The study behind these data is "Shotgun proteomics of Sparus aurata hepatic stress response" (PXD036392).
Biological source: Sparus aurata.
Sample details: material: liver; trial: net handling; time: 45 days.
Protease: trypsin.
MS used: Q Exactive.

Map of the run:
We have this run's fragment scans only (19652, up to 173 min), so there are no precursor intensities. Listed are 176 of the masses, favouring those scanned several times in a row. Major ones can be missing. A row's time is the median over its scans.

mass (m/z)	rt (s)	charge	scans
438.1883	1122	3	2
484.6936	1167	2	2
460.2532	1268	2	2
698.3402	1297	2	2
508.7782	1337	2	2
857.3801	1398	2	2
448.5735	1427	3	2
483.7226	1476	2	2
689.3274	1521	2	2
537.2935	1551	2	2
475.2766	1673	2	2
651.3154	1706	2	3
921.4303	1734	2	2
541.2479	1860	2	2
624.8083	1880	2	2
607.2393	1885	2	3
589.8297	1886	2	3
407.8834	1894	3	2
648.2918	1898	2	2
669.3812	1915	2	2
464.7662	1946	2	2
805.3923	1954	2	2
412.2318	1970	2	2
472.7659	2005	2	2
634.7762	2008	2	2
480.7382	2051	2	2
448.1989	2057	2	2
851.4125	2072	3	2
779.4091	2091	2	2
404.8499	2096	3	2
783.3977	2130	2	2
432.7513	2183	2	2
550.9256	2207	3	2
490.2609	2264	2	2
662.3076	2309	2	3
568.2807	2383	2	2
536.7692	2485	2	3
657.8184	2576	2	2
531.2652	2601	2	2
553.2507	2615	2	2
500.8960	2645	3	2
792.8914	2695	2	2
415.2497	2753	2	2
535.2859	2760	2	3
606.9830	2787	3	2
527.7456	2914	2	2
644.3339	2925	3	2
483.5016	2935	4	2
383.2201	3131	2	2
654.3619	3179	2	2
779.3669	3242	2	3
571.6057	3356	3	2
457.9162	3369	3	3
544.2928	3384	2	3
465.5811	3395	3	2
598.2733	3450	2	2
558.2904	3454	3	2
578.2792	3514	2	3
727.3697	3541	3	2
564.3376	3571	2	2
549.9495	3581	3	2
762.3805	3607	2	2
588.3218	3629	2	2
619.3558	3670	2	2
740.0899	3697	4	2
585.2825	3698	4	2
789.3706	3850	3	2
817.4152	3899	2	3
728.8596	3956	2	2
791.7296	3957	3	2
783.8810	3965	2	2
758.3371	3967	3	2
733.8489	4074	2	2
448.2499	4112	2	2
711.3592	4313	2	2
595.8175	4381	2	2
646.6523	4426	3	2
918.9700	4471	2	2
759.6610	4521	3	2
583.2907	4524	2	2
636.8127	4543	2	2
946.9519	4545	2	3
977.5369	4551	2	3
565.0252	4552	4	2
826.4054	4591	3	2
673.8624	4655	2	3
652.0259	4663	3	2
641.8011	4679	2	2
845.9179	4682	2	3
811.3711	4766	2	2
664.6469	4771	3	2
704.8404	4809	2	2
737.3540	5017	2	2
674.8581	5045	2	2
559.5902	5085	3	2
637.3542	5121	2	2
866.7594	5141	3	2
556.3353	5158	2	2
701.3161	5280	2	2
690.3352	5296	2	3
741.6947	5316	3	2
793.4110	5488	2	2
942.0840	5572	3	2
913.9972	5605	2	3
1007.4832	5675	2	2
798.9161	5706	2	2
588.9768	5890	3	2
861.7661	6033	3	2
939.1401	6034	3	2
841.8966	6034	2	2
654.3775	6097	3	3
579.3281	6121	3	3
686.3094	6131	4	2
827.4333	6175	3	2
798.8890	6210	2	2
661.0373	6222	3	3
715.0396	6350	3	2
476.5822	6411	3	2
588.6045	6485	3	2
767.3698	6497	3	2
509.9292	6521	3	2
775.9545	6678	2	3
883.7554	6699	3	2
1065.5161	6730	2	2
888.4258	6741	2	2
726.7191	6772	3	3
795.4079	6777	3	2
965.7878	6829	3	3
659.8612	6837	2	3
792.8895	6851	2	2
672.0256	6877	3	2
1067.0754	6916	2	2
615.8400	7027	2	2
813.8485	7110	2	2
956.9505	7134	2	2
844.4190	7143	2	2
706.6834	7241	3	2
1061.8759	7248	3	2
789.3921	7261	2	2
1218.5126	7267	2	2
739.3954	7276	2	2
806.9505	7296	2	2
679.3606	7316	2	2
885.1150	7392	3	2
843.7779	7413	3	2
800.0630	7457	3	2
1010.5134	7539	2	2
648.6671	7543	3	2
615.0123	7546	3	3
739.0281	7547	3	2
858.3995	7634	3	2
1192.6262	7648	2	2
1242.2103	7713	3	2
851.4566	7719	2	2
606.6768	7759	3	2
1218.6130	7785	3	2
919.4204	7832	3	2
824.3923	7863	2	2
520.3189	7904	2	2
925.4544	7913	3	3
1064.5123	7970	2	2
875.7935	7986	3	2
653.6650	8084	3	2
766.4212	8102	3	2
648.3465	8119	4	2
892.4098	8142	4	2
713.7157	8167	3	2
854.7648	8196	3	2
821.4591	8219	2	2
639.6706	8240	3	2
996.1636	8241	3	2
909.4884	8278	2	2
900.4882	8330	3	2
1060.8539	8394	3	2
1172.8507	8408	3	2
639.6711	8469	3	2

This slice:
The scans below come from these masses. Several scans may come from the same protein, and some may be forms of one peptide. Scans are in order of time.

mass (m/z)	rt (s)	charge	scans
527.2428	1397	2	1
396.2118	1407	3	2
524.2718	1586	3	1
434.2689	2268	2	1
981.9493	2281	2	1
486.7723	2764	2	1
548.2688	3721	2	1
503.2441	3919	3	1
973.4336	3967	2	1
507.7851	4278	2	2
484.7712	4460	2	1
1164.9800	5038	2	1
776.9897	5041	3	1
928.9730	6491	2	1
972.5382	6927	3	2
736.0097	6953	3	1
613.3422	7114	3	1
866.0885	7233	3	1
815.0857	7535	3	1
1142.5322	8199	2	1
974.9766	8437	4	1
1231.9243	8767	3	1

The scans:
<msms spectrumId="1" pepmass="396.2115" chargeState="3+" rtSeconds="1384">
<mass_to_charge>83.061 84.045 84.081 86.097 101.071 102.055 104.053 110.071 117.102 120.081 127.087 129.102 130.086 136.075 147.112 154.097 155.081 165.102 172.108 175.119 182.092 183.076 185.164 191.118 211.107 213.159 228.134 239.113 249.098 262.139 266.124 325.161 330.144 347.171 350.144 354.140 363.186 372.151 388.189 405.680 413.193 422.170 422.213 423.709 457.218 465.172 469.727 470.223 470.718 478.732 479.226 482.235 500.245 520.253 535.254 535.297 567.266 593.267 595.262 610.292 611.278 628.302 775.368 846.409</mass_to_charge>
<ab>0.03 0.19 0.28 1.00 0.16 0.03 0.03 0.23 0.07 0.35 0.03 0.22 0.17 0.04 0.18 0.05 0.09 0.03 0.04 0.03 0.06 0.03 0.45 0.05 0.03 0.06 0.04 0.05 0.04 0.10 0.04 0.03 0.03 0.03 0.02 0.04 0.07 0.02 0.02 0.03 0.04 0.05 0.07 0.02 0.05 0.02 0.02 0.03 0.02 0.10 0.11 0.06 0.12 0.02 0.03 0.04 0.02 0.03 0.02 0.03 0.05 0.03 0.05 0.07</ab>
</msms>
Marked peaks: imm. Q-NH3 at 84.045, imm. K-NH3 at 84.081, imm. L/I at 86.097, imm. Q at 101.071, imm. H at 110.071, imm. F at 120.081, y_1-H2O at 129.102, y_1-NH3 at 130.086, y_1 at 147.112, a_2 at 185.164, b_2 at 213.159, internal VQ at 228.134, internal HT at 239.113, y_2 at 262.139, internal QH at 266.124, internal QAF at 347.171, internal HTD at 354.140, y_3 at 363.186, y_6^2 at 388.189, internal FQH at 413.193, y_7^2 at 423.709, y_8-H2O^2 at 478.732, y_8-NH3^2 at 479.226, y_4-H2O at 482.235, y_4 at 500.245, y_5-H2O at 610.292, y_5-NH3 at 611.278, y_5 at 628.302, y_6 at 775.368, y_7 at 846.409
Candidate: LVQAFQHTDK
Assignment confidence: 99%
Protein: Peroxiredoxin-1 (prdx2, A0A671XQC7)

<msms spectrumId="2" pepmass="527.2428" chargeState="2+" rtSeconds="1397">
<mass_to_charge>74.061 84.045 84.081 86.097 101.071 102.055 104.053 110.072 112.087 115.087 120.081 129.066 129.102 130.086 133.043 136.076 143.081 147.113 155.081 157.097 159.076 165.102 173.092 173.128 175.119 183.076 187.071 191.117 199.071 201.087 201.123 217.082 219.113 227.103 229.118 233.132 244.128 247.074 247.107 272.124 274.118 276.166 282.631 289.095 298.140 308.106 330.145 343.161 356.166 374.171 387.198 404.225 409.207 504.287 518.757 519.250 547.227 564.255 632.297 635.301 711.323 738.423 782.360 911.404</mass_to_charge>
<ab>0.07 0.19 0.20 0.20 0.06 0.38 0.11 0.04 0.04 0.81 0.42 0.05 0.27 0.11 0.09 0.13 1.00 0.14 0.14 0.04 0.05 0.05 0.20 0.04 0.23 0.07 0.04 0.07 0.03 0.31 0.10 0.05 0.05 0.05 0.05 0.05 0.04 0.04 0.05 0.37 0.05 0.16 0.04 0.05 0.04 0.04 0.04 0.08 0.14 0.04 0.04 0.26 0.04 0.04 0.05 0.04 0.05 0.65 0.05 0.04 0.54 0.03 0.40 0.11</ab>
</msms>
Marked peaks: imm. T at 74.061, imm. E-H2O at 84.045, imm. Q at 101.071, imm. E at 102.055, imm. R-NH3 at 112.087, a_2 at 115.087, imm. F at 120.081, imm. C(cam) at 133.043, b_2 at 143.081, internal AE-CO at 173.092, y_1 at 175.119, internal AE-H2O at 183.076, internal AF-CO at 191.117, internal AE at 201.087, internal AF at 219.113, a_3 at 244.128, b_3 at 272.124, y_4-NH3^2 at 274.118, y_2 at 276.166, y_4^2 at 282.631, internal C[Carbamidomethyl]Q at 289.095, internal FC[Carbamidomethyl] at 308.106, b_4 at 343.161, y_5^2 at 356.166, y_3-NH3 at 387.198, y_3 at 404.225, y_4-NH3 at 547.227, y_4 at 564.255, y_5 at 711.323, y_6 at 782.360, y_7 at 911.404
Candidate: AAEAFC[Carbamidomethyl]QTR
Assignment confidence: 99%
Protein: Interferon-induced protein with tetratricopeptide repeats 1-like (LOC115590993, A0A671URK2)

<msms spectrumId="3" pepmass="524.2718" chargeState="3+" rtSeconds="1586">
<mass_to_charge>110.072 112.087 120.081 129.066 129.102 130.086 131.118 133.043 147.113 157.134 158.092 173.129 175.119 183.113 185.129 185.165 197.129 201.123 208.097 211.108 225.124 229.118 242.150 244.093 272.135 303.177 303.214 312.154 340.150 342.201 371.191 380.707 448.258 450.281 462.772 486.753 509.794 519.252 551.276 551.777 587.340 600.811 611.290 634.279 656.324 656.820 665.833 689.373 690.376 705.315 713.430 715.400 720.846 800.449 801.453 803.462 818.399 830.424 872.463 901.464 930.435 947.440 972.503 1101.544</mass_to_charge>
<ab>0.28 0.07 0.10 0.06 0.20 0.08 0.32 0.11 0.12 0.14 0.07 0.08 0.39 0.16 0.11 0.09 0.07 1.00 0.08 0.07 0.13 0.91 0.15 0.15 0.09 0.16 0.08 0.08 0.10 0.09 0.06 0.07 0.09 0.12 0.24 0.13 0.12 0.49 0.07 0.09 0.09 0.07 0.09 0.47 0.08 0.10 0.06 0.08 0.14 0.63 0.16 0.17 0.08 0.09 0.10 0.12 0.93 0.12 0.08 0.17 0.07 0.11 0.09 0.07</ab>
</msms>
Marked peaks: imm. H at 110.072, imm. R-NH3 at 112.087, imm. F at 120.081, y_1-H2O at 129.102, y_1-NH3 at 130.086, y_1 at 147.113, b_2-NH3 at 225.124, b_2 at 242.150, y_2 at 303.214, b_3 at 371.191, y_3 at 450.281, y_8^2 at 486.753, y_9^2 at 551.276, y_9^2+i at 551.777, y_4 at 587.340, y_10^2 at 600.811, y_11-H2O^2 at 656.324, y_11-NH3^2 at 656.820, y_5 at 715.400, y_12-NH3^2 at 720.846, y_6 at 830.424, y_7 at 901.464, y_8 at 972.503, y_9 at 1101.544
Candidate: LQEVEAADQHFRK
Assignment confidence: 99%
Protein: Sorting nexin-1 (SNX1, A0A671VPE9)

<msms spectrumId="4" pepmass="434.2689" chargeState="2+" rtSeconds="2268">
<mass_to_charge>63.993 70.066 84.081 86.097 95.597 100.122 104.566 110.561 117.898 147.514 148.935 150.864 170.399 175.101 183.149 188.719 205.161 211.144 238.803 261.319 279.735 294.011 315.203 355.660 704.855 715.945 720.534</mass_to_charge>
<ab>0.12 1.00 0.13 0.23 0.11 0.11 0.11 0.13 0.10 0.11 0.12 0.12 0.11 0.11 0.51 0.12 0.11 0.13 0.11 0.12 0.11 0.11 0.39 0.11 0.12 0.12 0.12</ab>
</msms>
Marked peaks: imm. P at 70.066, imm. K-NH3 at 84.081, imm. L/I at 86.097, a_2 at 183.149, b_2 at 211.144
Candidate: IPLKPDGK
Assignment confidence: 60%
Protein: RNA-binding protein 28 (RBM28, A0A671YBH2), if the peptide is right

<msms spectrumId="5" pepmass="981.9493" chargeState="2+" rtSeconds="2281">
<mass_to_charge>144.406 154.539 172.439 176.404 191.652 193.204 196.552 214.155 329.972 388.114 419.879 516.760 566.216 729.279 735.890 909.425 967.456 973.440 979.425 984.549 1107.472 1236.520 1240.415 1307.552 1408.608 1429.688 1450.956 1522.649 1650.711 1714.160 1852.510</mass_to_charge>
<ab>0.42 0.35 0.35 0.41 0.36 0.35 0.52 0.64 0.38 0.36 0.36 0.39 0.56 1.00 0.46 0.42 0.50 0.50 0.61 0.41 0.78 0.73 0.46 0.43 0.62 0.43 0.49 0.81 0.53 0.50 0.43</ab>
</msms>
Marked peaks: a_2 at 214.155, y_4 at 566.216, y_5 at 729.279, b_10-NH3 at 967.456, precursor-NH3^2 at 973.440, y_7 at 979.425, y_9 at 1107.472, y_10 at 1236.520, y_11 at 1307.552, y_12 at 1408.608, y_13 at 1522.649, y_14 at 1650.711
Candidate: QLAQNTAEGAHIYAC[Carbamidomethyl]C[Carbamidomethyl]R
Assignment confidence: 99%
Protein: Zgc:158868 (zgc:158868, A0A671Y4L5)

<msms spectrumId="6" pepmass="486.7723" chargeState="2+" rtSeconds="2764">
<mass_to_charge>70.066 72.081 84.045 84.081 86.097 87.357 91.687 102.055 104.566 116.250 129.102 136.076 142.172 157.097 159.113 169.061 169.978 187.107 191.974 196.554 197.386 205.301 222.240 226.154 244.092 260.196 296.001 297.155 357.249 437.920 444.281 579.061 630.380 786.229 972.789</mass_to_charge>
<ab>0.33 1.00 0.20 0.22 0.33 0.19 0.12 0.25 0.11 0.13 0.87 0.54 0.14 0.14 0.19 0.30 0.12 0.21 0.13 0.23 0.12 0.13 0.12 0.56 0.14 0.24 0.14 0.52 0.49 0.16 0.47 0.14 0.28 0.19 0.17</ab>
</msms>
Marked peaks: imm. P at 70.066, imm. V at 72.081, imm. E-H2O at 84.045, imm. K-NH3 at 84.081, imm. L/I at 86.097, a_1 at 102.055, b_2-H2O at 169.061, b_3 at 244.092, y_2 at 260.196, y_3 at 357.249, y_4 at 444.281, y_6 at 630.380
Candidate: EGGVSVSPKL
Assignment confidence: 99%
Protein: Epoxide hydrolase 2, cytoplasmic (LOC115577027, A0A671Z0Y3)

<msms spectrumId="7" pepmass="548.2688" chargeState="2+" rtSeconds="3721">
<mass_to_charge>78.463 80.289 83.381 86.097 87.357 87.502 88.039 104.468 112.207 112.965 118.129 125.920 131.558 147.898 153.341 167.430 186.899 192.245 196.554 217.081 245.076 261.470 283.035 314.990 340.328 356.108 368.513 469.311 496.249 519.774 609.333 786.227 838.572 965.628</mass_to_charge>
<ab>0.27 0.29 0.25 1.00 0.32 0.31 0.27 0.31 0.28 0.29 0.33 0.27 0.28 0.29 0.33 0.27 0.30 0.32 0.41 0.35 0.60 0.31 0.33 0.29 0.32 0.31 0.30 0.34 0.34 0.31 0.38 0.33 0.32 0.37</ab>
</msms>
Marked peaks: imm. L/I at 86.097, imm. D at 88.039, a_2 at 217.081, b_2 at 245.076, b_3-H2O at 356.108, y_4 at 496.249, y_5 at 609.333
Candidate: EDELLASYR
Assignment confidence: 90%
Protein: Prothrombin (f2, A0A671UFW5)

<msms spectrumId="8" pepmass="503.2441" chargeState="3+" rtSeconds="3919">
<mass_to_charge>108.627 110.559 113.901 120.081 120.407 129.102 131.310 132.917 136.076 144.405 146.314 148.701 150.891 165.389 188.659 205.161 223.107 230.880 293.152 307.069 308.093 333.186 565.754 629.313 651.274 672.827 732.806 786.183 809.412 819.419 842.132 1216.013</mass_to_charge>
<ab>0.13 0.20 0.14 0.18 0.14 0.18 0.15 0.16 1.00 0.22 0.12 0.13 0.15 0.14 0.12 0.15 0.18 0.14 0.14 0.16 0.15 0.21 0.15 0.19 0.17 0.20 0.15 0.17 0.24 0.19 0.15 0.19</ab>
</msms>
Marked peaks: imm. F at 120.081, imm. Y at 136.076, a_2 at 223.107, y_3 at 333.186, y_10^2 at 629.313, y_11^2 at 672.827
Candidate: YSYTFELRDTGR
Assignment confidence: 90%
Protein: Carboxypeptidase A1 (CPA1, A0A671V097)

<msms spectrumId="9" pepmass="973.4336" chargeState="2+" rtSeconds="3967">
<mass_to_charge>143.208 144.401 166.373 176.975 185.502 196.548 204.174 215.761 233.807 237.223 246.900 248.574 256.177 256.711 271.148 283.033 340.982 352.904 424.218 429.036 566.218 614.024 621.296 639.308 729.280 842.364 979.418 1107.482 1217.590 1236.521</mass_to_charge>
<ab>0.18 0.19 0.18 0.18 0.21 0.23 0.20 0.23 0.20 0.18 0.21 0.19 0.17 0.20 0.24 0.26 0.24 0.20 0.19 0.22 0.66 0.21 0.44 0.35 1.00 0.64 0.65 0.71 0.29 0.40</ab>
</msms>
Compared with scan 5, the neutral mass is about 17.03 Da lighter. The peaks in common include that scan's y_4, y_5, y_7, y_9 and y_10.
Marked peaks: b_4 at 424.218, y_4 at 566.218, b_6-H2O at 621.296, b_6 at 639.308, y_5 at 729.280, y_6 at 842.364, y_7 at 979.418, y_9 at 1107.482, b_12 at 1217.590, y_10 at 1236.521
Candidate: [Gln->pyro-Glu]-QLAQNTAEGAHIYAC[Carbamidomethyl]C[Carbamidomethyl]R
Assignment confidence: 99%
Protein: Zgc:158868 (zgc:158868, A0A671Y4L5)

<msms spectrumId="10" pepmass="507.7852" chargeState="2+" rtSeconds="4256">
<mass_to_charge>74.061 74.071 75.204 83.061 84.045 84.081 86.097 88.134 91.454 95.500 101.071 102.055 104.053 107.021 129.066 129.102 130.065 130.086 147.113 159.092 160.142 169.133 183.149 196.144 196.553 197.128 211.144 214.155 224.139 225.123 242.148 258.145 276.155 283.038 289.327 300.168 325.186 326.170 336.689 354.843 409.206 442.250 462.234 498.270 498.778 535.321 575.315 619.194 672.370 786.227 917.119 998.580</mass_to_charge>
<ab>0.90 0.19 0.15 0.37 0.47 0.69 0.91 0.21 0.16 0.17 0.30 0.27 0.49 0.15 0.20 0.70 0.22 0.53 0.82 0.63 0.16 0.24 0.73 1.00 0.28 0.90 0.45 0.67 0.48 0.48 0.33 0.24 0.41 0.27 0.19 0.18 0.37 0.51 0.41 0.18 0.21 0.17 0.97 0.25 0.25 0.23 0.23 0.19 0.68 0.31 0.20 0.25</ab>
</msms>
Marked peaks: imm. T at 74.061, imm. E-H2O at 84.045, imm. K-NH3 at 84.081, imm. L/I at 86.097, a_1 at 101.071, imm. E at 102.055, y_1-H2O at 129.102, y_1-NH3 at 130.086, y_1 at 147.113, imm. W at 159.092, internal PI-CO at 183.149, internal PI at 211.144, a_2 at 214.155, b_2-H2O at 224.139, b_2-NH3 at 225.123, b_2 at 242.148, y_2-H2O at 258.145, y_2 at 276.155, internal IW at 300.168, b_3-H2O at 325.186, b_3-NH3 at 326.170, y_5^2 at 336.689, y_3 at 462.234, internal TPIW at 498.270, precursor-H2O^2 at 498.778, b_5-H2O at 535.321, y_4 at 575.315, y_5 at 672.370
Candidate: QLTPIWEK
Assignment confidence: 99%
Protein: Protein disulfide-isomerase (P4HB, A0A671TLY7)

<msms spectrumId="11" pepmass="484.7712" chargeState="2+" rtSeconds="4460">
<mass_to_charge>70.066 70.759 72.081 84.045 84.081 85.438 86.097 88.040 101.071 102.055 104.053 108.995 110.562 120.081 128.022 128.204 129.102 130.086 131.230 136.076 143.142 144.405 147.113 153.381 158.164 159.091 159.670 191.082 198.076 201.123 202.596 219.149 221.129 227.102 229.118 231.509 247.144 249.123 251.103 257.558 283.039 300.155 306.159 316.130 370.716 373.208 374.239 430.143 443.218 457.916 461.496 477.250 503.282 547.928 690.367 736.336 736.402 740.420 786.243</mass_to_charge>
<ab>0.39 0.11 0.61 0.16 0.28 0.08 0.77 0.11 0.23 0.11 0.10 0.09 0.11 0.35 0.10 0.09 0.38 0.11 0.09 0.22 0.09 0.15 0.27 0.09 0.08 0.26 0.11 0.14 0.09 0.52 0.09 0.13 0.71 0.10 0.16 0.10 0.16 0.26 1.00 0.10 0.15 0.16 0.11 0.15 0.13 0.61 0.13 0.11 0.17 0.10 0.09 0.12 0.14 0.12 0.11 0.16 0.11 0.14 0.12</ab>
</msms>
Marked peaks: no assignments
Candidate: unidentified

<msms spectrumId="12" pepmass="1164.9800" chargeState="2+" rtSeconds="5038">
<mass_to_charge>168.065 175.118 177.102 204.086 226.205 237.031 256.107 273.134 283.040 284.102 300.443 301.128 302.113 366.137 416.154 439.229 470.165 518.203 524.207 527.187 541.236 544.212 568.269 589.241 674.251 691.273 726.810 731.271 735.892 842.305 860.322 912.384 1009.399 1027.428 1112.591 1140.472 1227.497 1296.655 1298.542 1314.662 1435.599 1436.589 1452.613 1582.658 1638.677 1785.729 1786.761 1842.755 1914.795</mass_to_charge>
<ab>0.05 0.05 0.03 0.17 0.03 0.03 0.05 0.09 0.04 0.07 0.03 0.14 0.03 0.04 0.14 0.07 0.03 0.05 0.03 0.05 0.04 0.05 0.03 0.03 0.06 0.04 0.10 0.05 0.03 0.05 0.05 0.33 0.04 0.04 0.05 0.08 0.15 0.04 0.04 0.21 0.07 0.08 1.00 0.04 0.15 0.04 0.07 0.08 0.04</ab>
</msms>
Marked peaks: y_1 at 175.118, a_2 at 273.134, b_2-NH3 at 284.102, b_2 at 301.128, internal WD at 302.113, b_3 at 416.154, y_3 at 439.229, b_4-NH3 at 470.165, b_5-NH3 at 527.187, internal PGASNN at 541.236, b_5 at 544.212, y_4 at 568.269, b_6-NH3 at 674.251, b_6 at 691.273, y_13^2 at 726.810, b_7-NH3 at 731.271, b_8-NH3 at 860.322, y_7 at 912.384, y_8-NH3 at 1009.399, y_9 at 1140.472, y_10 at 1227.497, y_11 at 1298.542, y_13-NH3 at 1435.599, y_13 at 1452.613, y_15 at 1638.677, y_16 at 1785.729, y_17 at 1842.755
Candidate: NWDAGFGEPGASNNPC[Carbamidomethyl]SETYR
Assignment confidence: 99%
Protein: Carboxypeptidase A1 (CPA1, A0A671V097)

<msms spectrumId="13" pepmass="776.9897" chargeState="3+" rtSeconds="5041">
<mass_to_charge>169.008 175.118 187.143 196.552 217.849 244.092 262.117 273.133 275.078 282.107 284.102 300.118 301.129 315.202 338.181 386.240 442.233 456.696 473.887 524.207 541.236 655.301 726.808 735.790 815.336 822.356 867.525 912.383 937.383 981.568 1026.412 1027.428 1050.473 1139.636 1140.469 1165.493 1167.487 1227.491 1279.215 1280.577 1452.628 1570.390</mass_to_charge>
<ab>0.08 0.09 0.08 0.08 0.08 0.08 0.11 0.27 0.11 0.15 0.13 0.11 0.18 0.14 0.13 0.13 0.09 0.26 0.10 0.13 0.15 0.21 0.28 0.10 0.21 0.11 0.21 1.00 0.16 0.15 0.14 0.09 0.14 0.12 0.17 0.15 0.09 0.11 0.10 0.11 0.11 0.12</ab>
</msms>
The same neutral mass as scan 12, at another charge and at about the same time. Shared peaks include that scan's b_2, y_1, y_7, y_9, y_10, y_13 and y_13^2.
Marked peaks: y_1 at 175.118, internal DAG at 244.092, internal GFG at 262.117, a_2 at 273.133, b_2-NH3 at 284.102, b_2 at 301.129, y_2 at 338.181, y_7^2 at 456.696, internal PGASNN at 541.236, y_5 at 655.301, y_13^2 at 726.808, y_6 at 815.336, y_7 at 912.383, y_9 at 1140.469, y_10 at 1227.491, y_13 at 1452.628
Candidate: NWDAGFGEPGASNNPC[Carbamidomethyl]SETYR
Assignment confidence: 99%
Protein: Carboxypeptidase A1 (CPA1, A0A671V097)

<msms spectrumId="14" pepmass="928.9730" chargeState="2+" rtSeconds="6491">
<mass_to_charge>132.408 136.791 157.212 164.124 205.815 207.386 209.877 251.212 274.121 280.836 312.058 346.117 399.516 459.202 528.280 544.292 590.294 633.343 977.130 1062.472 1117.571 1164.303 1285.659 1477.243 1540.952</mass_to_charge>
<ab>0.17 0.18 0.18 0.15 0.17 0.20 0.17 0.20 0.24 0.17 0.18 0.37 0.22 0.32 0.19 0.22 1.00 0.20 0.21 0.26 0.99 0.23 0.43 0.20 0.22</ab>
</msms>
Marked peaks: no assignments
Candidate: none found

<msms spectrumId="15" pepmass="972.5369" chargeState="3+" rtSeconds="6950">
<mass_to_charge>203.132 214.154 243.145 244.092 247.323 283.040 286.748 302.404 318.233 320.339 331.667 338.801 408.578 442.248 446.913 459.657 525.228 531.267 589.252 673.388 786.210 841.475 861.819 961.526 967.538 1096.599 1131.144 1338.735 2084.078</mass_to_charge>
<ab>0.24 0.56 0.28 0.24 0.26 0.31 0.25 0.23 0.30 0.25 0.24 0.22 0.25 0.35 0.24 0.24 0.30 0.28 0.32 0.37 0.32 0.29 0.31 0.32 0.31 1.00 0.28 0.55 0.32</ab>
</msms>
Marked peaks: a_2 at 214.154, internal GAD at 244.092, b_6-NH3 at 525.228, y_7 at 673.388, y_9 at 841.475, y_12 at 1096.599, y_23^2 at 1131.144, y_14 at 1338.735
Candidate: QIGADGLNLLINNAAVNKPASPAPLSATGK
Assignment confidence: 60%
Protein: Zgc:158868 (zgc:158868, A0A671Y4L5), if the peptide is right

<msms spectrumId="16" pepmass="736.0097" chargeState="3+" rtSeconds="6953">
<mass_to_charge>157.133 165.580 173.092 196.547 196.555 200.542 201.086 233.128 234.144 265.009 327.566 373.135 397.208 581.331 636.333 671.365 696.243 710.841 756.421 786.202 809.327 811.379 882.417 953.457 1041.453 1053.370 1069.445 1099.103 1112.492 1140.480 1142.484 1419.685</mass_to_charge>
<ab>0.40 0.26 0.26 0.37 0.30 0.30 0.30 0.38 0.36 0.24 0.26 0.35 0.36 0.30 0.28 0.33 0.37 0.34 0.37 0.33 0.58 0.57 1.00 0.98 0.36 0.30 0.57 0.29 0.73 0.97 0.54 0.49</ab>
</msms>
Marked peaks: internal AT at 173.092, y_2 at 234.144, internal AADD at 373.135, y_3 at 397.208, y_5 at 581.331, b_7 at 696.243, b_8 at 809.327, y_7 at 811.379, y_8 at 882.417, y_9 at 953.457, a_10 at 1041.453, b_10 at 1069.445, a_11 at 1112.492, b_11 at 1140.480
Candidate: AAEATDDIPYAIAADDAIYSK, carrying a sodium ion in place of a proton (+21.982 Da) at an undetermined site
Assignment confidence: 90%
Protein: Protein disulfide-isomerase (P4HB, A0A671TLY7)

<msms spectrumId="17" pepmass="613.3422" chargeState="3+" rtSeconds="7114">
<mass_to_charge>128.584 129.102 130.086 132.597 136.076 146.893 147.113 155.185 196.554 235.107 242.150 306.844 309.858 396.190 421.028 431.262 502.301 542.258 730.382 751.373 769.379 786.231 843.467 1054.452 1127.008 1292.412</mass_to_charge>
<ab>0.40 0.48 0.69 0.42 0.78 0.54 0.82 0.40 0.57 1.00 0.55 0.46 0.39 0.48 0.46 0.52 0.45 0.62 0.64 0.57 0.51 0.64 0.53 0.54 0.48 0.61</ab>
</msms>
Marked peaks: y_1-H2O at 129.102, y_1-NH3 at 130.086, y_1 at 147.113, b_2 at 242.150, y_4 at 431.262, y_5 at 502.301, b_6 at 542.258, y_7 at 730.382, b_8-H2O at 751.373, b_8 at 769.379, y_8 at 843.467
Candidate: QIGADGLNLLINNAAVNK
Assignment confidence: 90%
Protein: Zgc:158868 (zgc:158868, A0A671Y4L5)

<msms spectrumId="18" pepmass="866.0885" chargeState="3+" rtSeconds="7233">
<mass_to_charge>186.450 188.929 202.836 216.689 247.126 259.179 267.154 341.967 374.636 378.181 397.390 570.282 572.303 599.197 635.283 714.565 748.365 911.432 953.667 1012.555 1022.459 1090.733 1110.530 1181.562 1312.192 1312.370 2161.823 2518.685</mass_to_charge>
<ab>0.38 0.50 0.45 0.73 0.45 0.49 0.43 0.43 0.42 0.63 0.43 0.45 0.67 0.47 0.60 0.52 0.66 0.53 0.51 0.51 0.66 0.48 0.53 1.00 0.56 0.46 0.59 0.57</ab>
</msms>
Marked peaks: y_3 at 378.181, b_10^2 at 570.282, y_5 at 635.283, y_6 at 748.365, y_7 at 911.432, y_8-NH3 at 1022.459, y_9 at 1110.530, y_10 at 1181.562
Candidate: IAKEEDPENLYLAAQYLQEC[Carbamidomethyl]AK
Assignment confidence: 90%
Protein: Interferon-induced protein with tetratricopeptide repeats 1-like (LOC115590993, A0A671URK2)

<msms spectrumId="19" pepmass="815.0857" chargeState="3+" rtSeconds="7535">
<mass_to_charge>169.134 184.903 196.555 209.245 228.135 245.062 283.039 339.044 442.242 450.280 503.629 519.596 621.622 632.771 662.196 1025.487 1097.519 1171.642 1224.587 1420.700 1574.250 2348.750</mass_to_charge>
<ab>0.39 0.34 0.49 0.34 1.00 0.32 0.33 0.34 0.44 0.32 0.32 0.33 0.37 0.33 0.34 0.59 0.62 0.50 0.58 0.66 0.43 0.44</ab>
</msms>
Marked peaks: b_2 at 228.135, y_3 at 450.280, y_8 at 1025.487, y_10 at 1224.587, y_12 at 1420.700
Candidate: INYLTFIGTPVQATNMNDFKR
Assignment confidence: 90%
Protein: Thioredoxin-like 1 (TXNL1, A0A671V7N9)

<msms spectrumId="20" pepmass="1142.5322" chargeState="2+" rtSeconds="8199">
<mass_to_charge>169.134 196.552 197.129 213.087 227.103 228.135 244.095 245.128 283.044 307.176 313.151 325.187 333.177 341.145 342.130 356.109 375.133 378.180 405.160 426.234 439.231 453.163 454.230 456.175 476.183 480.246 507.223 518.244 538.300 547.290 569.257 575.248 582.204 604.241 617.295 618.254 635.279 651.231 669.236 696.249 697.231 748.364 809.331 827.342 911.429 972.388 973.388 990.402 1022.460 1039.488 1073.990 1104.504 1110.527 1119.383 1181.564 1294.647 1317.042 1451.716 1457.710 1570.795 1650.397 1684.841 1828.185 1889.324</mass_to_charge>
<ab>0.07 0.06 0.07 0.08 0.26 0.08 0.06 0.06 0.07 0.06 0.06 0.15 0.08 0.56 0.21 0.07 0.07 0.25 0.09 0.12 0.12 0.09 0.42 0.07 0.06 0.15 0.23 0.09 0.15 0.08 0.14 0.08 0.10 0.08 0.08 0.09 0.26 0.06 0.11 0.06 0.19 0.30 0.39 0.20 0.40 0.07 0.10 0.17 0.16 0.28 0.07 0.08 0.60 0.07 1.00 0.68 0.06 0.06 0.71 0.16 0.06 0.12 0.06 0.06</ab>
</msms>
Against scan 18, this peptide measures about 312.19 Da lighter. Shared peaks include scan 18's y_3, y_5, y_6, y_7, y_9 and y_10.
Marked peaks: internal DP at 213.087, internal PE at 227.103, internal NL at 228.135, internal EN at 244.095, internal PEN at 341.145, internal EDP at 342.130, b_3-H2O at 356.109, y_3 at 378.180, b_4-H2O at 453.163, internal PENL at 454.230, internal DPEN at 456.175, y_4 at 507.223, b_5-H2O at 582.204, internal PENLY at 617.295, y_5-NH3 at 618.254, y_5 at 635.279, b_6-H2O at 696.249, b_6-NH3 at 697.231, y_6 at 748.364, b_7-H2O at 809.331, b_7 at 827.342, y_7 at 911.429, b_8-H2O at 972.388, b_8-NH3 at 973.388, b_8 at 990.402, y_8-NH3 at 1022.460, y_8 at 1039.488, y_9 at 1110.527, y_10 at 1181.564, y_11 at 1294.647, y_12 at 1457.710, y_13 at 1570.795, y_14 at 1684.841
Candidate: EEDPENLYLAAQYLQEC[Carbamidomethyl]AK
Assignment confidence: 90%
Protein: Interferon-induced protein with tetratricopeptide repeats 1-like (LOC115590993, A0A671URK2)

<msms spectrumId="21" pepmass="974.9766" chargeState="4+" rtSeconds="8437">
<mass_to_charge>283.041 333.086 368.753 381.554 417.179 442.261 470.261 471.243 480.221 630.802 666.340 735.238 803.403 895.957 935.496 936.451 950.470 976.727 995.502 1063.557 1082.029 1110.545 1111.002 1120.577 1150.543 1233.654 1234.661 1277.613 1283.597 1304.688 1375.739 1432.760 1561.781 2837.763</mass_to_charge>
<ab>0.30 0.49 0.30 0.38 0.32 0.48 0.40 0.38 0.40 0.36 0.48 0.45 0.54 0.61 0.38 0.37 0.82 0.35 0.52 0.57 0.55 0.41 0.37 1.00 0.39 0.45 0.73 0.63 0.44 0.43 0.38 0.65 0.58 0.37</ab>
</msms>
Marked peaks: internal C[Carbamidomethyl]GD at 333.086, b_4 at 470.261, internal EVNH at 480.221, y_5 at 666.340, y_6 at 803.403, y_17^2 at 895.957, y_7 at 950.470, y_19^2 at 995.502, y_8 at 1063.557, y_9 at 1120.577, y_10 at 1233.654, y_11 at 1304.688, y_12 at 1375.739, y_13 at 1432.760, y_14 at 1561.781
Candidate: LLQDLEVNHVEVDAC[Carbamidomethyl]GDAQSAAEGAALGLFHYDQLK
Assignment confidence: 90%
Protein: Cytosol aminopeptidase (LAP3, A0A671YJU8)

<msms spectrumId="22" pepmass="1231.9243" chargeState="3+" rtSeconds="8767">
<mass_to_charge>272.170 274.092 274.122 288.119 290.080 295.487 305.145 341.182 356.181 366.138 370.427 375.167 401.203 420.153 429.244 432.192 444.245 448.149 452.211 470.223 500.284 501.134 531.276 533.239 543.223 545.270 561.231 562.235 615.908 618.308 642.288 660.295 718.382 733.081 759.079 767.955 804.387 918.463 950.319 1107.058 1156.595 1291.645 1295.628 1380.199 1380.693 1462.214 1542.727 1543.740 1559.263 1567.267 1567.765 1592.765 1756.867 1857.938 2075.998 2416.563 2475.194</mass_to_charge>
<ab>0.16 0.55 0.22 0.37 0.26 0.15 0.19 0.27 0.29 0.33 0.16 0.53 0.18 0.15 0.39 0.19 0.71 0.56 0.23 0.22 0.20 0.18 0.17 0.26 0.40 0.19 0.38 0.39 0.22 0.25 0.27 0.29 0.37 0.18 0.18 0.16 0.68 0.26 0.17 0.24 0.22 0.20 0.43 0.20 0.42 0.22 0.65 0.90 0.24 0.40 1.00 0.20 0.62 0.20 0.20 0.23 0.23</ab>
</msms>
Marked peaks: b_3 at 288.119, internal PNY at 375.167, a_4 at 420.153, y_4 at 444.245, b_4 at 448.149, internal LLWS at 500.284, y_5 at 531.276, a_5 at 533.239, b_5-H2O at 543.223, internal PNYGI at 545.270, b_5 at 561.231, y_6 at 618.308, internal PNYGID at 660.295, y_7 at 804.387, y_26^2 at 1380.199, y_26^2+i at 1380.693, y_14 at 1542.727, y_14+i at 1543.740, y_29^2 at 1567.267, y_29^2+i at 1567.765, y_16 at 1756.867
Candidate: TGEC[Carbamidomethyl]LPNYGIDYVGDLAVTLGGHTC[Carbamidomethyl]LLWSSPEAK
Assignment confidence: 90%
Protein: Prothrombin (f2, A0A671UFW5)

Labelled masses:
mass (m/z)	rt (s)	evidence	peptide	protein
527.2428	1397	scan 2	AAEAFC[Carbamidomethyl]QTR	Interferon-induced protein with tetratricopeptide repeats 1-like (A0A671URK2)
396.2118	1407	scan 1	LVQAFQHTDK	prdx2
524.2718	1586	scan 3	LQEVEAADQHFRK	SNX1
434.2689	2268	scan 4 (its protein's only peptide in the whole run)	IPLKPDGK (uncertain)	RBM28, if the peptide is right (rests on one peptide)
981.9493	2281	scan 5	QLAQNTAEGAHIYAC[Carbamidomethyl]C[Carbamidomethyl]R	Zgc:158868 (A0A671Y4L5)
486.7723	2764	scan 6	EGGVSVSPKL	Epoxide hydrolase 2, cytoplasmic (A0A671Z0Y3)
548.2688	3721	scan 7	EDELLASYR	Prothrombin (A0A671UFW5)
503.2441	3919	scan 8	YSYTFELRDTGR	CPA1
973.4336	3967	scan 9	[Gln->pyro-Glu]-QLAQNTAEGAHIYAC[Carbamidomethyl]C[Carbamidomethyl]R	Zgc:158868 (A0A671Y4L5)
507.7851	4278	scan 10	QLTPIWEK	P4HB
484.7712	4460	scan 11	unassigned	-
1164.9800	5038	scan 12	NWDAGFGEPGASNNPC[Carbamidomethyl]SETYR	CPA1
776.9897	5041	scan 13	NWDAGFGEPGASNNPC[Carbamidomethyl]SETYR	CPA1
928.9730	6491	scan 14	unassigned	-
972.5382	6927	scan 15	QIGADGLNLLINNAAVNKPASPAPLSATGK (uncertain)	Zgc:158868 (A0A671Y4L5), if the peptide is right
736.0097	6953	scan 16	AAEATDDIPYAIAADDAIYSK with a sodium ion in place of a proton (+21.982 Da); the site is not settled	P4HB
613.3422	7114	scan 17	QIGADGLNLLINNAAVNK	Zgc:158868 (A0A671Y4L5)
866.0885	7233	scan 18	IAKEEDPENLYLAAQYLQEC[Carbamidomethyl]AK	Interferon-induced protein with tetratricopeptide repeats 1-like (A0A671URK2)
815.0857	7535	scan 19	INYLTFIGTPVQATNMNDFKR	TXNL1
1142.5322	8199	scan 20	EEDPENLYLAAQYLQEC[Carbamidomethyl]AK	Interferon-induced protein with tetratricopeptide repeats 1-like (A0A671URK2)
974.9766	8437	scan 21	LLQDLEVNHVEVDAC[Carbamidomethyl]GDAQSAAEGAALGLFHYDQLK	LAP3
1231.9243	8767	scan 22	TGEC[Carbamidomethyl]LPNYGIDYVGDLAVTLGGHTC[Carbamidomethyl]LLWSSPEAK	Prothrombin (A0A671UFW5)

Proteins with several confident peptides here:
- Scans 2, 18 and 20: 3 peptides of Interferon-induced protein with tetratricopeptide repeats 1-like (LOC115590993, A0A671URK2). These scans cover residues 75-83 and 204-225 of its 436 residues.
- Scans 5, 9 and 17: 2 peptides of Zgc:158868 (zgc:158868, A0A671Y4L5). These scans cover residues 22-38 and 82-99 of its 263 residues. Scan 15 may belong here too.
- Scans 7 and 22: 2 peptides of Prothrombin (f2, A0A671UFW5). These scans cover residues 220-253 and 359-367 of its 633 residues.
- Scans 8, 12 and 13: 2 peptides of Carboxypeptidase A1 (CPA1, A0A671V097). These scans cover residues 269-289 and 388-399 of its 432 residues.
- Scans 10 and 16: 2 peptides of Protein disulfide-isomerase (P4HB, A0A671TLY7). These scans cover residues 173-193 and 400-407 of its 513 residues.